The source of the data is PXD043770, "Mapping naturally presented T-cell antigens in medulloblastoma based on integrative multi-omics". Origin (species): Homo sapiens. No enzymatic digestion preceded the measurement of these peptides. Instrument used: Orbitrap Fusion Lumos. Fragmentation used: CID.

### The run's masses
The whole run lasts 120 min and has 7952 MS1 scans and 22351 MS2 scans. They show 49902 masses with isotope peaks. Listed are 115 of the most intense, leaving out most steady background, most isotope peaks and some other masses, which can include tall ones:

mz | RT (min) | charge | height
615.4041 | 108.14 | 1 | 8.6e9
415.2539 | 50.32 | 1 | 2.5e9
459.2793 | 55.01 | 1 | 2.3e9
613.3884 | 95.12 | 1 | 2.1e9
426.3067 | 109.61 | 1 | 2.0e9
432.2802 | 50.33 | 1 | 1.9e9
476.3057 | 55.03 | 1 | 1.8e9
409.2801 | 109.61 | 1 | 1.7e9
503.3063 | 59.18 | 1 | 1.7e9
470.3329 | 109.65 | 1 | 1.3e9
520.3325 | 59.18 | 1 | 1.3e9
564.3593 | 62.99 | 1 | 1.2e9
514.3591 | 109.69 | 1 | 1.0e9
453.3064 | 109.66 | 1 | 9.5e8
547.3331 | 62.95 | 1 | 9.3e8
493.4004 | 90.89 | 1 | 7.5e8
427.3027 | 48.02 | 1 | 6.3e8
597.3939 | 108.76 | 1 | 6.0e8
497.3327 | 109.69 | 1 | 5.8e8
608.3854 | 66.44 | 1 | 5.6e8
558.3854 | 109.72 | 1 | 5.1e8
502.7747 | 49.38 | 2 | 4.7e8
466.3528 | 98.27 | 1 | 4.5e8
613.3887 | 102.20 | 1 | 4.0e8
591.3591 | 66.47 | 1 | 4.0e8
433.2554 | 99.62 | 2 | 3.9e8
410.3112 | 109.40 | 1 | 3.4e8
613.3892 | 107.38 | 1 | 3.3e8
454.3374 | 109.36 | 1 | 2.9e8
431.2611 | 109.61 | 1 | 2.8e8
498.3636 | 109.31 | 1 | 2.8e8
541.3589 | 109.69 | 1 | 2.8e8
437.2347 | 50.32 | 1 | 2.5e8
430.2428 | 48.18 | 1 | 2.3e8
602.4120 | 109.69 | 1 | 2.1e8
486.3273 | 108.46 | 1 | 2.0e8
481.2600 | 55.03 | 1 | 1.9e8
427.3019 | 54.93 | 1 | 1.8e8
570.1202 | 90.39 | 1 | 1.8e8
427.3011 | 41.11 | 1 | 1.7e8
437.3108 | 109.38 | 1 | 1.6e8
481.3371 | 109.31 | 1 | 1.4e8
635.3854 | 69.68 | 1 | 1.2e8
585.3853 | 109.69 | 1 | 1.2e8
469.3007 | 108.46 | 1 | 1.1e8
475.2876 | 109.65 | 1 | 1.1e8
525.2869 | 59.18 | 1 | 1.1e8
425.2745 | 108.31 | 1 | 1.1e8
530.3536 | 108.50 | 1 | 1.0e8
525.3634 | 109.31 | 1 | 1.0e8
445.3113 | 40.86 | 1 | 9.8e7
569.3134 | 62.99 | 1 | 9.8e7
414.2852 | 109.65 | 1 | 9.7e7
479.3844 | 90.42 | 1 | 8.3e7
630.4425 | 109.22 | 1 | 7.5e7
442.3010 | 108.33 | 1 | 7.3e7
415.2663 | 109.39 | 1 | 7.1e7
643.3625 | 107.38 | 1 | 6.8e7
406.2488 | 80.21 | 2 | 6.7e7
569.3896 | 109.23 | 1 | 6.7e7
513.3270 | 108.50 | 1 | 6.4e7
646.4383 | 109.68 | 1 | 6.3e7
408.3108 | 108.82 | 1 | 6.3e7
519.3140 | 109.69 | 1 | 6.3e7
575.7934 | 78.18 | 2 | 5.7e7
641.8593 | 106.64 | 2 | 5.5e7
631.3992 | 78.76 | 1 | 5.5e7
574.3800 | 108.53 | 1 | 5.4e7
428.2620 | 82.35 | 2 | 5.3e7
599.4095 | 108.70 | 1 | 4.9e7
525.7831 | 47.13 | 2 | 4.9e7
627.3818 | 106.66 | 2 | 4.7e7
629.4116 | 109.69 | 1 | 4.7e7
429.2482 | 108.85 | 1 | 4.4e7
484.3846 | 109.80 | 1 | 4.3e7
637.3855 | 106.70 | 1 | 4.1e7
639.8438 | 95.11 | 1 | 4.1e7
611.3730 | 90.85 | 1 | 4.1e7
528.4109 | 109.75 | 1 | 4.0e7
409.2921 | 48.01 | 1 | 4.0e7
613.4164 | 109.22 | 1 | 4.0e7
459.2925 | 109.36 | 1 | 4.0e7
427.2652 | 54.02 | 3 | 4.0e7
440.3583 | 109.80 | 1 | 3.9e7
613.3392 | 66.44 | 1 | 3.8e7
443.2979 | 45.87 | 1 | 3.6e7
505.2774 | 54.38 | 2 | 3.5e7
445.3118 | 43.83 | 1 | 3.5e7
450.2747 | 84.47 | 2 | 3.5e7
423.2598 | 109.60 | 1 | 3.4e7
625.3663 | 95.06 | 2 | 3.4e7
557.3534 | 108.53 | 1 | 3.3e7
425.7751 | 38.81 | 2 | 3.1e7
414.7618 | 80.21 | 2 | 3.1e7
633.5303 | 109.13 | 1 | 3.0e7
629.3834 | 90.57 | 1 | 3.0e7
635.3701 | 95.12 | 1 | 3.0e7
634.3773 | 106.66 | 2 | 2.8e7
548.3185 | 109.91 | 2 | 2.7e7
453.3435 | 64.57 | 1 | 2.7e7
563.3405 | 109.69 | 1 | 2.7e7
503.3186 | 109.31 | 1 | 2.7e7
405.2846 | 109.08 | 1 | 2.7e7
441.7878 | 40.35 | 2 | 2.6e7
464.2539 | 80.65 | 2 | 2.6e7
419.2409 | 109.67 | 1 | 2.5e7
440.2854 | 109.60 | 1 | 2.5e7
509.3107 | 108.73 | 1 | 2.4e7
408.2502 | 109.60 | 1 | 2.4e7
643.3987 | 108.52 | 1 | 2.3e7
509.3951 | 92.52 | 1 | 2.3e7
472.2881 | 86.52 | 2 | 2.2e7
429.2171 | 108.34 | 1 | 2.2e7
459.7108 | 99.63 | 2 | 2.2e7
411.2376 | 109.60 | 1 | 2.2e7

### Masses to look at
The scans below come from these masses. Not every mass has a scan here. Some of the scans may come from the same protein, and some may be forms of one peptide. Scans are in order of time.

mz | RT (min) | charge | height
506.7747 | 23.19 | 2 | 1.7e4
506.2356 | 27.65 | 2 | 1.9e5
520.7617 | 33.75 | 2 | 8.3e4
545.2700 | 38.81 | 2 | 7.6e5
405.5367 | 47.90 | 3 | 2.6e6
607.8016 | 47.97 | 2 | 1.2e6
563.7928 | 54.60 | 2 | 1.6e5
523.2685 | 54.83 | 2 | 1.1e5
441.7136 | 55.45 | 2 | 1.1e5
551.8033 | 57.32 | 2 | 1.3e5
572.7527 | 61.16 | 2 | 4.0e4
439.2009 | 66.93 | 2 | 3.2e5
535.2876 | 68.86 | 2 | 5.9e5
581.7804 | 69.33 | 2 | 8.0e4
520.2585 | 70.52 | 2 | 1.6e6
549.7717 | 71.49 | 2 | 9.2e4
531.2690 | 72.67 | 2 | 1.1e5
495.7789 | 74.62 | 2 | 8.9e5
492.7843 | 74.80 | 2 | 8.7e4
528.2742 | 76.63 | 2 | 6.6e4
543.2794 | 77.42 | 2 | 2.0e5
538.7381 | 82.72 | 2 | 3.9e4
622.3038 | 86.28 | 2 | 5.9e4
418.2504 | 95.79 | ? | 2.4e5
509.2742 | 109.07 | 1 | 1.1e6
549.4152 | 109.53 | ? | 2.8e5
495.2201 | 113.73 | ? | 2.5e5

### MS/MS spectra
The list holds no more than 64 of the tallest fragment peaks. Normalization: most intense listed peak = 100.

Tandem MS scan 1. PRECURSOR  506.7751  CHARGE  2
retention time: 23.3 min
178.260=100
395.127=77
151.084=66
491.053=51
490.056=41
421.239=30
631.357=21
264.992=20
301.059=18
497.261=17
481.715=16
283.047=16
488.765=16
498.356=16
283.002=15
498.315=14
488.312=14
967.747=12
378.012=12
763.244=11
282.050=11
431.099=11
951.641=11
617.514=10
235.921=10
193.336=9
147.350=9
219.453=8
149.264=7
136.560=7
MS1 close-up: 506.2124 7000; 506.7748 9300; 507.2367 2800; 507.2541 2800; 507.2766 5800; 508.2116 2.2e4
Peak assignments: nothing assigned
Assignment: unassigned

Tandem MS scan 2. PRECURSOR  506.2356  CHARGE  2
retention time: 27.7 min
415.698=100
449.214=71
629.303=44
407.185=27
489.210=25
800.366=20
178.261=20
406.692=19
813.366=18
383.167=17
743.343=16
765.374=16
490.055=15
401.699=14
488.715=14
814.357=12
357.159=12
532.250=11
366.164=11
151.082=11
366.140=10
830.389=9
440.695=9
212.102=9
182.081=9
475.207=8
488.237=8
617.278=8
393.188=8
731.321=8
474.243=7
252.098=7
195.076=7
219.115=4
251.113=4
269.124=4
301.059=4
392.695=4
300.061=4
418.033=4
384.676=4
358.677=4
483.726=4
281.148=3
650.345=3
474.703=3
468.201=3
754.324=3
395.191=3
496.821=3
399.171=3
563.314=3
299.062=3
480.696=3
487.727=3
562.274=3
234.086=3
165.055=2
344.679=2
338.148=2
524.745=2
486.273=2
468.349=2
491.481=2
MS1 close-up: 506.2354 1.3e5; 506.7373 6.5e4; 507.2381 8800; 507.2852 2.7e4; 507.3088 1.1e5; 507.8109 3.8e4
Peak assignments:
182.081,y1 +Y
281.148,y2 +V
395.191,y3 +N
532.250,y4 +H
629.303,y5 +P
743.343,y6 +N
800.366,y7 +G
449.214,y8++ +P
212.102,b2 +NP
269.124,b3 +G
383.167,b4 +N
617.278,b6 +PH
731.321,b7 +N
366.164,b7++
830.389,b8 +V
415.698,b8++
440.695,y8-NH3++
195.076,b2-NH3
251.113,b3-H2O
252.098,b3-NH3
366.140,b4-NH3
357.159,b7-H2O++
813.366,b8-NH3
406.692,b8-H2O++
407.185,b8-NH3++
Assignment: NPGNPHNVY - confident, 99%
Source protein: WW domain-binding protein 2 (WBP2, Q969T9)

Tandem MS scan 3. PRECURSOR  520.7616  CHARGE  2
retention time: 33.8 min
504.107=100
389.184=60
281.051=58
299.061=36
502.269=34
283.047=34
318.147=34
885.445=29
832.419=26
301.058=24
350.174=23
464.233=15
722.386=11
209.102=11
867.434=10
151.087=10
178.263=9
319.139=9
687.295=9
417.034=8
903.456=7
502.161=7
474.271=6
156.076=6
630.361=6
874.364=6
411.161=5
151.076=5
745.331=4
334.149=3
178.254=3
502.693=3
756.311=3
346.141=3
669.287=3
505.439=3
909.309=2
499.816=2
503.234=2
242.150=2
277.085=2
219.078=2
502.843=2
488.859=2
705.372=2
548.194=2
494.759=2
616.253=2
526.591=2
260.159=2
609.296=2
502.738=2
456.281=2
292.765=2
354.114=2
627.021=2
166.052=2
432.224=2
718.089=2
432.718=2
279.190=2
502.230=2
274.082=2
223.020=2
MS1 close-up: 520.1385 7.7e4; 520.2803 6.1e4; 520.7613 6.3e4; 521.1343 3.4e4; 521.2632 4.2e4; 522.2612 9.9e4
Peak assignments:
156.076,y1 +H
319.139,y2 +Y
432.224,y3 +L
630.361,y5 +VV
832.419,y7 +SD
903.456,y8 +A
209.102,b2 +HA
411.161,b4 +SD
609.296,b6 +VV
722.386,b7 +L
885.445,b8 +Y
867.434,b8-H2O
Assignment: HASDVVLYH - confident, 99%
Source protein: Prolow-density lipoprotein receptor-related protein 1 (LRP1, Q07954)

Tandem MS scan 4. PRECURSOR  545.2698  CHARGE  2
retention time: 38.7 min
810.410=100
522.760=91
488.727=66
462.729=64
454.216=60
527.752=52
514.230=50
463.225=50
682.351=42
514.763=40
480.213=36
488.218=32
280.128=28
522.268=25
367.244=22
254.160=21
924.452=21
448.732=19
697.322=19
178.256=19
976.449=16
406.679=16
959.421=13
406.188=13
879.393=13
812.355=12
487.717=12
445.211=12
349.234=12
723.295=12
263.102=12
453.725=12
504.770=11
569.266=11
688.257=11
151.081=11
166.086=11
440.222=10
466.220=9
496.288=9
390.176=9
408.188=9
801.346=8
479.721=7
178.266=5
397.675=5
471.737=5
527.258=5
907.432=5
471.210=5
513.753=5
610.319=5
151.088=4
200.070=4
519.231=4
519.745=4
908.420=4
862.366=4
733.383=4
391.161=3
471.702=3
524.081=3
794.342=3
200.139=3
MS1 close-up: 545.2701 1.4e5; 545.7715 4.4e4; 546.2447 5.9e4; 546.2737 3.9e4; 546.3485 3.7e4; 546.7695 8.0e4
Peak assignments:
166.086,y1 +F
280.128,y2 +N
408.188,y3 +Q
723.295,y6 +EGE
879.393,y7 +R
976.449,y8 +P
488.727,y8++
367.244,b3 +LPR
496.288,b4 +E
682.351,b6 +GE
810.410,b7 +Q
924.452,b8 +N
462.729,b8++
263.102,y2-NH3
390.176,y3-H2O
391.161,y3-NH3
862.366,y7-NH3
959.421,y8-NH3
479.721,y8-H2O++
480.213,y8-NH3++
349.234,b3-H2O
907.432,b8-NH3
453.725,b8-H2O++
454.216,b8-NH3++
254.160,internal-PR
440.222,internal-PREG
569.266,internal-PREGE
697.322,internal-PREGEQ
Assignment: LPREGEQNF - confident, 99%
Source protein: Nck-associated protein 1-like (NCKAP1L, P55160)

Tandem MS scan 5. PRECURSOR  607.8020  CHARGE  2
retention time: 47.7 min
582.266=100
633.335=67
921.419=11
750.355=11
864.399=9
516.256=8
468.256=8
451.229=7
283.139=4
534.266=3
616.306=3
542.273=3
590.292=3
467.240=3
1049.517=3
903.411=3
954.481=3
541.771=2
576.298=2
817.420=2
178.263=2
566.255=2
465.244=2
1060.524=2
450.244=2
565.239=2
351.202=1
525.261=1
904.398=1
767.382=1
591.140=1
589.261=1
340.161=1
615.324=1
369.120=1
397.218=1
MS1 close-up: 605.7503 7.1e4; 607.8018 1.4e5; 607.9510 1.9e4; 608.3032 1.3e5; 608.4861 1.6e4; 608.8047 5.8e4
Peak assignments:
351.202,y3 +GKF
465.244,y4 +N
633.335,y6 +PA
467.240,b3 +RYF
582.266,b4 +D
340.161,b5++ +P
750.355,b6 +A
864.399,b7 +N
921.419,b8 +G
1049.517,b9 +K
525.261,b9++
616.306,y6-NH3
565.239,b4-NH3
903.411,b8-H2O
904.398,b8-NH3
516.256,b9-H2O++
283.139,internal-PAN
468.256,internal-PANGK
Assignment: RYFDPANGKF - confident, 99%
Source protein: Elongation factor 2 (EEF2, P13639)

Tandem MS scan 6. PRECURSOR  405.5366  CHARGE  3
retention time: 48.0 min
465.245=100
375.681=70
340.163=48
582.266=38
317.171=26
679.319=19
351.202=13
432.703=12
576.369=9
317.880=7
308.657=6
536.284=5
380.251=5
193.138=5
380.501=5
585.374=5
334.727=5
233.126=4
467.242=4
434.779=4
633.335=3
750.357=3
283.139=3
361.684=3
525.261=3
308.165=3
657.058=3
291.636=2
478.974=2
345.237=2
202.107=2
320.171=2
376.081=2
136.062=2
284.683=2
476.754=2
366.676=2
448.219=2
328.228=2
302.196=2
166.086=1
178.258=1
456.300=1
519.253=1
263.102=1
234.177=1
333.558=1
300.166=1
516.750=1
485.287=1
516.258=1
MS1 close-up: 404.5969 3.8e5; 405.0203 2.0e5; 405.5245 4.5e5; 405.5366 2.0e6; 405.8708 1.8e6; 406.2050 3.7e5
Same neutral mass as scan 5, at another charge and at about the same time. The peaks in common include scan 5's b3, b4, b5++, b6, b9++, y3, y4 and y6.
Peak assignments:
166.086,y1 +F
351.202,y3 +GK
465.245,y4 +N
233.126,y4++
536.284,y5 +A
633.335,y6 +P
317.171,y6++
448.219,y8++ +FD
320.171,b2 +RY
467.242,b3 +F
582.266,b4 +D
291.636,b4++
679.319,b5 +P
340.163,b5++
750.357,b6 +A
375.681,b6++
432.703,b7++ +N
525.261,b9++ +GK
519.253,y5-NH3
308.657,y6-NH3++
366.676,b6-H2O++
516.258,b9-H2O++
516.750,b9-NH3++
263.102,internal-FD
283.139,internal-PAN
300.166,internal-NGK
Assignment: RYFDPANGKF - confident, 99%
Source protein: Elongation factor 2 (EEF2, P13639)

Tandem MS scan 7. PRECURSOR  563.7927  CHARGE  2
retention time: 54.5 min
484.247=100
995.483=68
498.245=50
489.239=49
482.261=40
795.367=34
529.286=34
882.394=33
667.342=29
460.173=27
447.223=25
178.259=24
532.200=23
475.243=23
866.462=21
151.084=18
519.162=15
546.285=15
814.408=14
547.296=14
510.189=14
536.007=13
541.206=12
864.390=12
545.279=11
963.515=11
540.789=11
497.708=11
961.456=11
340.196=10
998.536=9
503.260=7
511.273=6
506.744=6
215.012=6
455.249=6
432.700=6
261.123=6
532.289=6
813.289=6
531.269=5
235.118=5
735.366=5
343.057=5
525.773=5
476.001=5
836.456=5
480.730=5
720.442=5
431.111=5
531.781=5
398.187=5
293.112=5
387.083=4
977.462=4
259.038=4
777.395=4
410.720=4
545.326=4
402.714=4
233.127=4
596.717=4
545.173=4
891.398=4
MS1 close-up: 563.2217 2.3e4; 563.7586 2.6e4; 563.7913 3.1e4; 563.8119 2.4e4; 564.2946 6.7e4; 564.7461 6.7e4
Peak assignments:
866.462,y7
963.515,y8 +P
482.261,y8++
261.123,b2 +YP
503.260,b4 +NK
795.367,b6 +YE
398.187,b6++
882.394,b7 +S
995.483,b8 +I
498.245,b8++
864.390,b7-H2O
432.700,b7-H2O++
489.239,b8-H2O++
233.127,a2
340.196,internal-PNK
Assignment: YPNKYESII - confident, 99%
Source protein: AP-2 complex subunit beta (AP2B1, P63010)

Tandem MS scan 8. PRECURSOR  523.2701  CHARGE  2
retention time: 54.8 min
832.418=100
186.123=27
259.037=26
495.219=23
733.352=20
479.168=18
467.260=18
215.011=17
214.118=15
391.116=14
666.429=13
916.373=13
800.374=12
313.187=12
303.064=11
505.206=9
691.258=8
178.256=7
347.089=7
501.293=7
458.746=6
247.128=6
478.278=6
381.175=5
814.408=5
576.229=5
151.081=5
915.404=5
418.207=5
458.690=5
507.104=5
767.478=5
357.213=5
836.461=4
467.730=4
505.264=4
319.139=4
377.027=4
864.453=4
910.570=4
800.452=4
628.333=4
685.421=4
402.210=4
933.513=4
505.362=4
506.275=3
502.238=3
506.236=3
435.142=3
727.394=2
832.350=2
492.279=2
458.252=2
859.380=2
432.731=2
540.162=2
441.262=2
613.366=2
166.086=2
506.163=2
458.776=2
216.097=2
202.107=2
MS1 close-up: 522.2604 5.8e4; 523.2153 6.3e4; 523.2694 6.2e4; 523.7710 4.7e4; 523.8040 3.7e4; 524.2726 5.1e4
Peak assignments:
319.139,y2 +HY
418.207,y3 +V
733.352,y6 +DTV
832.418,y7 +V
214.118,b2 +NV
313.187,b3 +V
628.333,b6 +DTV
727.394,b7 +V
864.453,b8 +H
432.731,b8++
814.408,y7-H2O
186.123,a2
836.461,a8
Assignment: NVVDTVVHY - confident, 99%
Source protein: Perilipin-1 (PLIN1, O60240)

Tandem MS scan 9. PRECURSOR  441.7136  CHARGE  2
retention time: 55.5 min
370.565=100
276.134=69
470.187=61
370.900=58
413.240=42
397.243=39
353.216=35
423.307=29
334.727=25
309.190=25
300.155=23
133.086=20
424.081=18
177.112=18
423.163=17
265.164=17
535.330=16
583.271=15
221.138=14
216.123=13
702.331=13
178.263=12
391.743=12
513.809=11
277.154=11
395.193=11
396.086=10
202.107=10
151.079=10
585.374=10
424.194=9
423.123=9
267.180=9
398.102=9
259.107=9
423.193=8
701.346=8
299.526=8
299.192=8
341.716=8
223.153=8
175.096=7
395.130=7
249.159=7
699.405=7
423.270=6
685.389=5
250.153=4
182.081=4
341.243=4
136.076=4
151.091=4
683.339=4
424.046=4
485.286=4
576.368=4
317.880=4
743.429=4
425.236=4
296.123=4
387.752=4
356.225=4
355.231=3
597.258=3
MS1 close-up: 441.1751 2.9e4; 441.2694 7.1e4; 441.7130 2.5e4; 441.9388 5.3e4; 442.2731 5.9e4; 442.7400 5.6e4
Peak assignments:
182.081,y1 +Y
296.123,y2 +N
470.187,y4 +SS
583.271,y5 +I
300.155,b3 +DAL
413.240,b4 +I
701.346,b7 +SSN
683.339,b7-H2O
136.076,immonium Y
Assignment: DALISSNY - confident, 98%
Source protein: TBC1 domain family member 5 (TBC1D5, Q92609)

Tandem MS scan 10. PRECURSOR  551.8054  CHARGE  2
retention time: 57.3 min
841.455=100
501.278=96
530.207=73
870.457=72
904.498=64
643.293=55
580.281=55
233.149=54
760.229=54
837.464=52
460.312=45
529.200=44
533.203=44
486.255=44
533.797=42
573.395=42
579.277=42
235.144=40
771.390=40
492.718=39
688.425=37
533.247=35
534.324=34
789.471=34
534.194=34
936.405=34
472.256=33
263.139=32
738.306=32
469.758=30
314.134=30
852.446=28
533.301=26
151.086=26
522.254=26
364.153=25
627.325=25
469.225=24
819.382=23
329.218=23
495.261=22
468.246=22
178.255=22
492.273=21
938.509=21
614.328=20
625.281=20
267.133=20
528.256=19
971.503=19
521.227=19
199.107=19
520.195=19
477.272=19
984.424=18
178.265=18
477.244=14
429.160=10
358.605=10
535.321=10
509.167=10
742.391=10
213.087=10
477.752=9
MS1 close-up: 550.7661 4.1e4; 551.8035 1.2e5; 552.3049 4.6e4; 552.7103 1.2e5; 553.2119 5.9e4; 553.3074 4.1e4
Peak assignments:
233.149,y2 +TL
460.312,y4 +KV
573.395,y5 +I
688.425,y6 +D
789.471,y7 +T
904.498,y8 +D
501.278,y9++ +P
199.107,b2 +TP
314.134,b3 +D
530.207,b5 +TD
643.293,b6 +I
771.390,b7 +K
870.457,b8 +V
971.503,b9 +T
486.255,b9++
492.273,y9-H2O++
625.281,b6-H2O
852.446,b8-H2O
329.218,internal-KVT
429.160,internal-PDTD
Assignment: TPDTDIKVTL - confident, 99%
Source protein: Nck-associated protein 1-like (NCKAP1L, P55160)
Probably mixed in: VYVQHPITF (2+, m/z 552.30): b2 263.139, y2 267.133, y4 477.272, y5 614.328, b5 627.325, y6 742.391, b7 837.464, y7 841.455, b8 938.509

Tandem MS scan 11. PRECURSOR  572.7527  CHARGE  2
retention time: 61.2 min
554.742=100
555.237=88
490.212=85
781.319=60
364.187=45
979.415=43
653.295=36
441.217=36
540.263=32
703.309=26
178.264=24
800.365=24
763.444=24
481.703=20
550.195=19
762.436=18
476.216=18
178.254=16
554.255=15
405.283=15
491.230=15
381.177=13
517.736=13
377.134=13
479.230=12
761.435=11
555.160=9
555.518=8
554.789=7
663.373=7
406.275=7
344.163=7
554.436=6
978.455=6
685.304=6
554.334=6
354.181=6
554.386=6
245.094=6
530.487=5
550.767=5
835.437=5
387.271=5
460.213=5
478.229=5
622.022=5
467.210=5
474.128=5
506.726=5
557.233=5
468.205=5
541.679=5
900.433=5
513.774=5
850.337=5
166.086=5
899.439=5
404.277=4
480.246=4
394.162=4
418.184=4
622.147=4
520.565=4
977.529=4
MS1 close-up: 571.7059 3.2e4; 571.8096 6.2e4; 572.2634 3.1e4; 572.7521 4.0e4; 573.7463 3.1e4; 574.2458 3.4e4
Peak assignments:
166.086,y1 +F
364.187,y3 +PT
478.229,y4 +N
781.319,b6
979.415,b8 +PT
460.213,y4-H2O
Assignment: QYLM(ox)DNPTF - possible, 60%; or SKM(ox)QPDEFF - unlikely, 5%
The fragments do not clearly separate these candidates.
Source protein: Pre-mRNA-processing factor 40 homolog A (PRPF40A, O75400), if the peptide is right

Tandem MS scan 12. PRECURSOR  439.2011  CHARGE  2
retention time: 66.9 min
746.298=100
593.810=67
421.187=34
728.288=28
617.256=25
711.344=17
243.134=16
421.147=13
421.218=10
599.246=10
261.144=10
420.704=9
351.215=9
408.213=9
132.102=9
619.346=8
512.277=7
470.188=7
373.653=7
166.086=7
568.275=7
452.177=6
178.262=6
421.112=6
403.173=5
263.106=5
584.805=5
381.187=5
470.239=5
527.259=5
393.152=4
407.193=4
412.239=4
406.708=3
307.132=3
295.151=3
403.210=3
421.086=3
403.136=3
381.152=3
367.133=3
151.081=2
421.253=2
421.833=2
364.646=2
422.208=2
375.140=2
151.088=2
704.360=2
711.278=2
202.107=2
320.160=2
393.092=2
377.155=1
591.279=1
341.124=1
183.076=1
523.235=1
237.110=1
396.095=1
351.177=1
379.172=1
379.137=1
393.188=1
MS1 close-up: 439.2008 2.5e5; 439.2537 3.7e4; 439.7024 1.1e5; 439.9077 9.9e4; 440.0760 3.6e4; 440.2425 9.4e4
Peak assignments:
132.102,y1 +L
261.144,y2 +E
408.213,y3 +F
523.235,y4 +D
470.188,b5
617.256,b6 +F
746.298,b7 +E
243.134,y2-H2O
183.076,b2-H2O
452.177,b5-H2O
599.246,b6-H2O
728.288,b7-H2O
Assignment: EAGPDFEL - probable, 85%; or PQEDFEL - unlikely, 10%
The fragments do not clearly separate these candidates.
Source protein: Rhotekin (RTKN, Q9BST9)

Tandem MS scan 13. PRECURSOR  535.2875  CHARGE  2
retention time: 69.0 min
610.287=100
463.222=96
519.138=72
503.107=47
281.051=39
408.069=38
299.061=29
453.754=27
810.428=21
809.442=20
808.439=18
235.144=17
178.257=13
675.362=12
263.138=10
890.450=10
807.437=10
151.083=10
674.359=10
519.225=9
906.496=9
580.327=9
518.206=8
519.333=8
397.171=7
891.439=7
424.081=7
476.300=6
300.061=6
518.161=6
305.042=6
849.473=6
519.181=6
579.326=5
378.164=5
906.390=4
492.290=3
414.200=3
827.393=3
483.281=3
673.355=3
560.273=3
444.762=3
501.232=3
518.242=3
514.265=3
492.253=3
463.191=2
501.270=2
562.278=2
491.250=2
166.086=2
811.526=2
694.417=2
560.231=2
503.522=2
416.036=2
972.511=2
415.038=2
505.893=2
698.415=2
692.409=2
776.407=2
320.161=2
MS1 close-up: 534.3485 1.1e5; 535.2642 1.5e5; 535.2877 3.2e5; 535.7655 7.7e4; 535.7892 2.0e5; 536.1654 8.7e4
Peak assignments:
166.086,y1 +F
492.290,y4 +IRG
579.326,y5 +S
692.409,y6 +L
807.437,y7 +D
263.138,b2 +VY
378.164,b3 +D
491.250,b4 +L
560.273,b5-H2O
673.355,b6-H2O
235.144,a2
Assignment: VYDLSIRGF - probable, 90%
Source protein: Translin (TSN, Q15631)

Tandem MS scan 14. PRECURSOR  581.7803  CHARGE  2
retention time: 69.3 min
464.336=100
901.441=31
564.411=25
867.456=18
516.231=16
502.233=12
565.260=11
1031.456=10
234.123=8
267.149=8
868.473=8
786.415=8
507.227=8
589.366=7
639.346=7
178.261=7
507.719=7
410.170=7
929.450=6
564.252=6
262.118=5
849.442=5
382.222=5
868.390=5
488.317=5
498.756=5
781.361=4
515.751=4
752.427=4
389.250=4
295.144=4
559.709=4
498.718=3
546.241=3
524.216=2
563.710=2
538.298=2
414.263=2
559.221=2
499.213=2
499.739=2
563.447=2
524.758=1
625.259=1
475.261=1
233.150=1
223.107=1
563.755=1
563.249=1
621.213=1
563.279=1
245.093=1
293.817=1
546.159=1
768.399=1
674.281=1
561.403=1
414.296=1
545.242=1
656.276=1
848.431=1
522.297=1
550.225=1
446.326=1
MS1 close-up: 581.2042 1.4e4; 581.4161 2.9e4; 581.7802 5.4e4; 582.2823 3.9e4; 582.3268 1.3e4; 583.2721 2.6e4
Peak assignments:
538.298,y4
639.346,y5 +T
786.415,y6 +F
901.441,y7 +D
524.758,y8++ +F
262.118,b2 +NF
524.216,b4 +DF
625.259,b5 +T
781.361,b6 +R
868.390,b7 +S
1031.456,b8 +Y
516.231,b8++
768.399,y6-H2O
515.751,y8-H2O++
245.093,b2-NH3
507.227,b8-H2O++
507.719,b8-NH3++
234.123,a2
410.170,internal-FDF
Assignment: NFDFTRSYL - confident, 99%
Source protein: Nck-associated protein 1-like (NCKAP1L, P55160)

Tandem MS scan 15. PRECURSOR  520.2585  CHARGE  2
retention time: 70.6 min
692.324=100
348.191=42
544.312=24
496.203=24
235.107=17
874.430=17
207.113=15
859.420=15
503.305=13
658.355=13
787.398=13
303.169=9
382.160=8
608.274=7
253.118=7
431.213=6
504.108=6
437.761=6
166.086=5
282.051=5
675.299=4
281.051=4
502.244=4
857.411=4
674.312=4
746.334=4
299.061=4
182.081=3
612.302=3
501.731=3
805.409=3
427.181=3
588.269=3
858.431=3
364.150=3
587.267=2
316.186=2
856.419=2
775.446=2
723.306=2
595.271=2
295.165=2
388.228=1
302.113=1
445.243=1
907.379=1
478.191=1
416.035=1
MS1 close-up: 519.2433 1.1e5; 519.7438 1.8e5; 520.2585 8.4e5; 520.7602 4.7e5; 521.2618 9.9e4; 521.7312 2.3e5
Peak assignments:
166.086,y1 +F
253.118,y2 +S
382.160,y3 +E
496.203,y4 +N
595.271,y5 +V
692.324,y6 +P
805.409,y7 +L
235.107,b2 +AY
348.191,b3 +L
445.243,b4 +P
544.312,b5 +V
658.355,b6 +N
787.398,b7 +E
874.430,b8 +S
364.150,y3-H2O
478.191,y4-H2O
674.312,y6-H2O
675.299,y6-NH3
856.419,b8-H2O
207.113,a2
Assignment: AYLPVNESF - confident, 99%
Source protein: Elongation factor 2 (EEF2, P13639)

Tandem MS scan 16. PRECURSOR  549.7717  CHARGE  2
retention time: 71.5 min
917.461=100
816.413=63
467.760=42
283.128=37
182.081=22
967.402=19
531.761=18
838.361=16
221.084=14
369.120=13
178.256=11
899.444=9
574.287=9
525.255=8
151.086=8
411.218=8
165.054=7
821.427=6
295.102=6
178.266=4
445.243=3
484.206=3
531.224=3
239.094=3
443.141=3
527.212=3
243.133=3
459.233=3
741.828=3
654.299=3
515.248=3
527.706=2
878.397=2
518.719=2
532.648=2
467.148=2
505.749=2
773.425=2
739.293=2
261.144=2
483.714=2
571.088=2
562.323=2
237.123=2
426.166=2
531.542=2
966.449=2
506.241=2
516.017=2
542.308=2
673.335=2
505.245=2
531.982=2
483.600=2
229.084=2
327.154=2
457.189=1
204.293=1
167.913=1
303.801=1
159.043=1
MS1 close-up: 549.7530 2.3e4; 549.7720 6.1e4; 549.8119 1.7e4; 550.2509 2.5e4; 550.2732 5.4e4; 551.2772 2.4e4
Peak assignments:
182.081,y1 +Y
283.128,y2 +T
525.255,y4 +EI
654.299,y5 +E
445.243,b4
574.287,b5 +E
816.413,b7 +EI
917.461,b8 +T
151.086,b2-H2O
899.444,b8-H2O
243.133,internal-EI
Assignment: APLYEEITY - confident, 99%
Source protein: E3 ubiquitin-protein ligase MGRN1 (MGRN1, O60291)
Probably mixed in: FYDPDTVEL (2+, m/z 549.75): y2 261.144, b3 426.166, y6 673.335, b6 739.293, b7 838.361, b8 967.402

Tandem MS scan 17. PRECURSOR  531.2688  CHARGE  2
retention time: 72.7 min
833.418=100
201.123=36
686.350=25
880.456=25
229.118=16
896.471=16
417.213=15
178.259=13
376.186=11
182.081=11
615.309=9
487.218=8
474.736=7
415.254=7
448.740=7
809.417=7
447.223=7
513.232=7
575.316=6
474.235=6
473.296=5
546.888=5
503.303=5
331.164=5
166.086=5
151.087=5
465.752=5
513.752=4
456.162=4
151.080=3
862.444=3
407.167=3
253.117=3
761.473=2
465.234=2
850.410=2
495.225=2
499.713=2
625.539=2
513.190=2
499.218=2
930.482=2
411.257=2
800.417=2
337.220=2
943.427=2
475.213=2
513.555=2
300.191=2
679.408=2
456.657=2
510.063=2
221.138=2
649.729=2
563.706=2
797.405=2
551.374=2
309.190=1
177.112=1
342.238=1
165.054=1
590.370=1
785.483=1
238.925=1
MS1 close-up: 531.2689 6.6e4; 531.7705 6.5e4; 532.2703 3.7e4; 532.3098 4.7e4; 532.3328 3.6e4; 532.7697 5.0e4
Peak assignments:
182.081,y1 +Y
253.117,y2 +A
487.218,y4 +FS
615.309,y5 +K
686.350,y6 +A
833.418,y7 +F
417.213,y7++
229.118,b2 +DI
376.186,b3 +F
447.223,b4 +A
575.316,b5 +K
809.417,b7 +FS
880.456,b8 +A
862.444,b8-H2O
201.123,a2
Assignment: DIFAKFSAY - confident, 99%
Source protein: Chloride intracellular channel protein 4 (CLIC4, Q9Y696) (or a close relative)

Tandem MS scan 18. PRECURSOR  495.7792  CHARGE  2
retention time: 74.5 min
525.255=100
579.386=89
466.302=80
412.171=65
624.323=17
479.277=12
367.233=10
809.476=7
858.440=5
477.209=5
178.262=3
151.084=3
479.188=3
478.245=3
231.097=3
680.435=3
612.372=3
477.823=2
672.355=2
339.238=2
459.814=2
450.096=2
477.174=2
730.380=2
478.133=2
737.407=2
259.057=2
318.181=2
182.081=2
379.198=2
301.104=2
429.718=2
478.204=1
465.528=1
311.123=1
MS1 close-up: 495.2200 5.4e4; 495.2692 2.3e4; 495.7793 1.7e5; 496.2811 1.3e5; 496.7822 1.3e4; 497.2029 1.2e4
Peak assignments:
182.081,y1 +Y
311.123,y2 +E
412.171,y3 +T
525.255,y4 +I
624.323,y5 +V
737.407,y6 +L
367.233,b4
466.302,b5 +V
579.386,b6 +I
680.435,b7 +T
809.476,b8 +E
339.238,a4
231.097,internal-TE
Assignment: GPVLVITEY - confident, 99%
Source protein: Macrophage colony-stimulating factor 1 receptor (CSF1R, P07333)
Probably mixed in: FVAPSDIQL (2+, m/z 495.27): b3 318.181, y6 672.355, b7 730.380, b8 858.440

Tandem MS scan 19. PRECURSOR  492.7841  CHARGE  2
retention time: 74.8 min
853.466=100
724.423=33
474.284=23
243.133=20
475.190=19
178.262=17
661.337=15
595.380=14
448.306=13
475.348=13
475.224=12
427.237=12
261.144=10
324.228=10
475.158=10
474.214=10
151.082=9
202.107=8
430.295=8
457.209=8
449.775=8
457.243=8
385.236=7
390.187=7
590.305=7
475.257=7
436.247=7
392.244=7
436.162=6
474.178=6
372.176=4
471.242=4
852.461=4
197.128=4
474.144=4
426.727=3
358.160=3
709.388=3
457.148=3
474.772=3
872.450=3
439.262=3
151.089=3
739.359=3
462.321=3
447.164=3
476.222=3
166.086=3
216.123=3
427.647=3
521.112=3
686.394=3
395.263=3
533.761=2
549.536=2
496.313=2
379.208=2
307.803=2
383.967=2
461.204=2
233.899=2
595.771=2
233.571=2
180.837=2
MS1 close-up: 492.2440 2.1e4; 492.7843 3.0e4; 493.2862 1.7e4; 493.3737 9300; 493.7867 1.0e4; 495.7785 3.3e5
Peak assignments:
261.144,y2 +EL
390.187,y3 +E
590.305,y5 +TV
661.337,y6 +A
324.228,b3 +LPI
395.263,b4 +A
496.313,b5 +T
595.380,b6 +V
724.423,b7 +E
853.466,b8 +E
243.133,y2-H2O
372.176,y3-H2O
471.242,y4-H2O
358.160,internal-VEE
Assignment: LPIATVEEL - confident, 99%
Source protein: Protein THEMIS2 (THEMIS2, Q5TEJ8)

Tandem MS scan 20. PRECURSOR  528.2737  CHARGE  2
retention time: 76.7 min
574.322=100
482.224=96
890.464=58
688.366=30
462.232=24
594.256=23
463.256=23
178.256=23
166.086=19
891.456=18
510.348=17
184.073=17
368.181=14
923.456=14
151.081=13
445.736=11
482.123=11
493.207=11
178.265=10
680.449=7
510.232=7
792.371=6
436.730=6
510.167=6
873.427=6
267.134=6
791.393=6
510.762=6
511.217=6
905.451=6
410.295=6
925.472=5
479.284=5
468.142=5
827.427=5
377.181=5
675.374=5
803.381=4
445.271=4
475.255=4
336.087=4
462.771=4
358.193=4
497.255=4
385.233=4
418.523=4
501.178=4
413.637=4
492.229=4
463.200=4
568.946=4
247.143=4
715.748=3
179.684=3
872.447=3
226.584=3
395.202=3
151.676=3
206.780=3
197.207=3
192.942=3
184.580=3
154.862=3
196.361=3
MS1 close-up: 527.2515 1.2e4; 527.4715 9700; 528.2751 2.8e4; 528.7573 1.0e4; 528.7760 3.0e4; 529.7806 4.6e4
Peak assignments:
166.086,y1 +F
267.134,y2 +T
368.181,y3 +T
482.224,y4 +N
247.143,b2 +FV
475.255,b4 +VE
574.322,b5 +V
688.366,b6 +N
890.464,b8 +TT
791.393,y7-H2O
792.371,y7-NH3
872.447,b8-H2O
873.427,b8-NH3
Assignment: FVVEVNTTF - confident, 99%
Source protein: Pre-mRNA-processing factor 40 homolog A (PRPF40A, O75400)

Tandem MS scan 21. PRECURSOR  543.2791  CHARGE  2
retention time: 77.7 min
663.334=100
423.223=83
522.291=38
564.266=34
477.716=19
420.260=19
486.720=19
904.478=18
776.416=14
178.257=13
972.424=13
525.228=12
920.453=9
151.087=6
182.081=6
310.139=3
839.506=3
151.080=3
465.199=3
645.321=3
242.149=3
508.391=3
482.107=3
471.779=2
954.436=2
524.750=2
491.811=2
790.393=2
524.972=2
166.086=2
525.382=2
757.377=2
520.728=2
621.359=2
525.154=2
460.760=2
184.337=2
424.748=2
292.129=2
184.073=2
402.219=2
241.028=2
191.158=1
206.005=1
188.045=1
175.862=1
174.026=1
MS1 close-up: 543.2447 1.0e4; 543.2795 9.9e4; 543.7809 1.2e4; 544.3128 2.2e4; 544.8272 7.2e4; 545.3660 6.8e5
Peak assignments:
182.081,y1 +Y
310.139,y2 +Q
423.223,y3 +I
522.291,y4 +V
621.359,y5 +V
465.199,b4
564.266,b5 +V
663.334,b6 +V
776.416,b7 +I
904.478,b8 +Q
292.129,y2-H2O
645.321,b6-H2O
242.149,internal-IQ
Assignment: TSFEVVIQY - confident, 99%
Source protein: Prolow-density lipoprotein receptor-related protein 1 (LRP1, Q07954)

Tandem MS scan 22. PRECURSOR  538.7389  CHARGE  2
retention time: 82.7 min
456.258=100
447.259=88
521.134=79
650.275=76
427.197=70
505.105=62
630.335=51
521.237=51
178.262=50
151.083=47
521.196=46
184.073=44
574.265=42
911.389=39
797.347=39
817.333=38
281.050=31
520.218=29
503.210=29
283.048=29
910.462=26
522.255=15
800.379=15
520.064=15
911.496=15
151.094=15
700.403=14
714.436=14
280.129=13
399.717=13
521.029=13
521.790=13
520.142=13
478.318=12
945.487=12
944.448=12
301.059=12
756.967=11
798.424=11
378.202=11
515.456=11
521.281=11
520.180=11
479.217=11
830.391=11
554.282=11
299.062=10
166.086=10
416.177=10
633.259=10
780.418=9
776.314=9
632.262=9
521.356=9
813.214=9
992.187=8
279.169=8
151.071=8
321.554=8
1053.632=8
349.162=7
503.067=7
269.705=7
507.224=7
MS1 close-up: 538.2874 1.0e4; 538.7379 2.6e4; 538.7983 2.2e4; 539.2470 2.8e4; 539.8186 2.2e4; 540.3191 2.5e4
Peak assignments:
166.086,y1 +F
280.129,y2 +N
427.197,y3 +F
574.265,y4 +F
416.177,b4
503.210,b5 +S
650.275,b6 +F
797.347,b7 +F
911.389,b8 +N
632.262,b6-H2O
Assignment: VSNDSFFNF - confident, 99%
Source protein: Nucleosome assembly protein 1-like 1 (NAP1L1, P55209)

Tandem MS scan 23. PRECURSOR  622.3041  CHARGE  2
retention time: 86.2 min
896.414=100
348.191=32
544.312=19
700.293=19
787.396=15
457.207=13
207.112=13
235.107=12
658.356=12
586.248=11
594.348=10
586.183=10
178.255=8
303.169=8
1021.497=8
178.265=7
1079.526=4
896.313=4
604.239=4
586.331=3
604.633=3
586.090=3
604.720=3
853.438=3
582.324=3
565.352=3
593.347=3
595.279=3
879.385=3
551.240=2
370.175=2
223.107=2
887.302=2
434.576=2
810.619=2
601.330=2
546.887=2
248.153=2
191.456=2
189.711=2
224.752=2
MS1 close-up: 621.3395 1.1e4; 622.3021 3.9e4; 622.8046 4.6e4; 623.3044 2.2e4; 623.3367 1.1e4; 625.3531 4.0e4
Relative to scan 15, this peptide measures about 204.09 Da heavier. Recurring here: that scan's b2, b3, b5, b6 and b7. Moved by the same mass: that scan's y1 to 370.175 (y3 here), y2 to 457.207 (y4 here), y3 to 586.248 (y5 here), y4 to 700.293 (y6 here), y6 to 896.414 (y8 here).
Peak assignments:
223.107,y2 +GF
370.175,y3 +F
457.207,y4 +S
586.248,y5 +E
700.293,y6 +N
896.414,y8 +PV
235.107,b2 +AY
348.191,b3 +L
544.312,b5 +PV
658.356,b6 +N
787.396,b7 +E
1021.497,b9 +SF
879.385,y8-NH3
207.112,a2
Assignment: AYLPVNESFGF - confident, 99%
Source protein: Elongation factor 2 (EEF2, P13639)

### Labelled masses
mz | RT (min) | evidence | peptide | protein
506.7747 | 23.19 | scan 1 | no label | -
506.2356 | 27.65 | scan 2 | NPGNPHNVY | WBP2
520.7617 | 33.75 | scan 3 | HASDVVLYH | LRP1
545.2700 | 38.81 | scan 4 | LPREGEQNF | NCKAP1L
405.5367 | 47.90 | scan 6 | RYFDPANGKF | EEF2
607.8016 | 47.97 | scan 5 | RYFDPANGKF | EEF2
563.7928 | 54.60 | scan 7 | YPNKYESII | AP2B1
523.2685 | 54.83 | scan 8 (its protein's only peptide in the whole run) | NVVDTVVHY | PLIN1 (rests on one peptide)
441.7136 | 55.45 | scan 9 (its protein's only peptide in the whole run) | DALISSNY | TBC1D5 (rests on one peptide)
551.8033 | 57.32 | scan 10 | TPDTDIKVTL | NCKAP1L
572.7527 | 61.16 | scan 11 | QYLM(ox)DNPTF (uncertain) | PRPF40A, if the peptide is right
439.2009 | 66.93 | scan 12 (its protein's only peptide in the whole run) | EAGPDFEL | RTKN (rests on one peptide)
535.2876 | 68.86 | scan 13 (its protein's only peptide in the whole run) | VYDLSIRGF | TSN (rests on one peptide)
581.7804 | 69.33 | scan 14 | NFDFTRSYL | NCKAP1L
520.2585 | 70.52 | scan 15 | AYLPVNESF | EEF2
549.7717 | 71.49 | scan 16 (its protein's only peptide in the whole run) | APLYEEITY | MGRN1 (rests on one peptide)
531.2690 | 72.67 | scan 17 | DIFAKFSAY | CLIC4 (or a close relative)
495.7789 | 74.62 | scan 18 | GPVLVITEY | CSF1R
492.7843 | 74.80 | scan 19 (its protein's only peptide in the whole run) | LPIATVEEL | THEMIS2 (rests on one peptide)
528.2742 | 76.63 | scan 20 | FVVEVNTTF | PRPF40A
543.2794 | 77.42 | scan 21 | TSFEVVIQY | LRP1
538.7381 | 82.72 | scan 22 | VSNDSFFNF | NAP1L1
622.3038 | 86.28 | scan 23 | AYLPVNESFGF | EEF2
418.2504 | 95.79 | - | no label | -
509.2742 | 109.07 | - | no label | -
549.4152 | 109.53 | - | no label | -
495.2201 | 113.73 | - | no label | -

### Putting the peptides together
- Scans 3 and 21: 2 peptides of Prolow-density lipoprotein receptor-related protein 1 (LRP1, Q07954). These scans cover residues 1333-1341 and 4132-4140 of its 4544 residues.
- Scans 4, 10 and 14: 3 peptides of Nck-associated protein 1-like (NCKAP1L, P55160). These scans cover residues 124-132, 818-826 and 948-957 of its 1127 residues.
- Scans 5, 6, 15 and 23: 3 peptides of Elongation factor 2 (EEF2, P13639). These scans cover residues 264-273 and 786-796 of its 858 residues.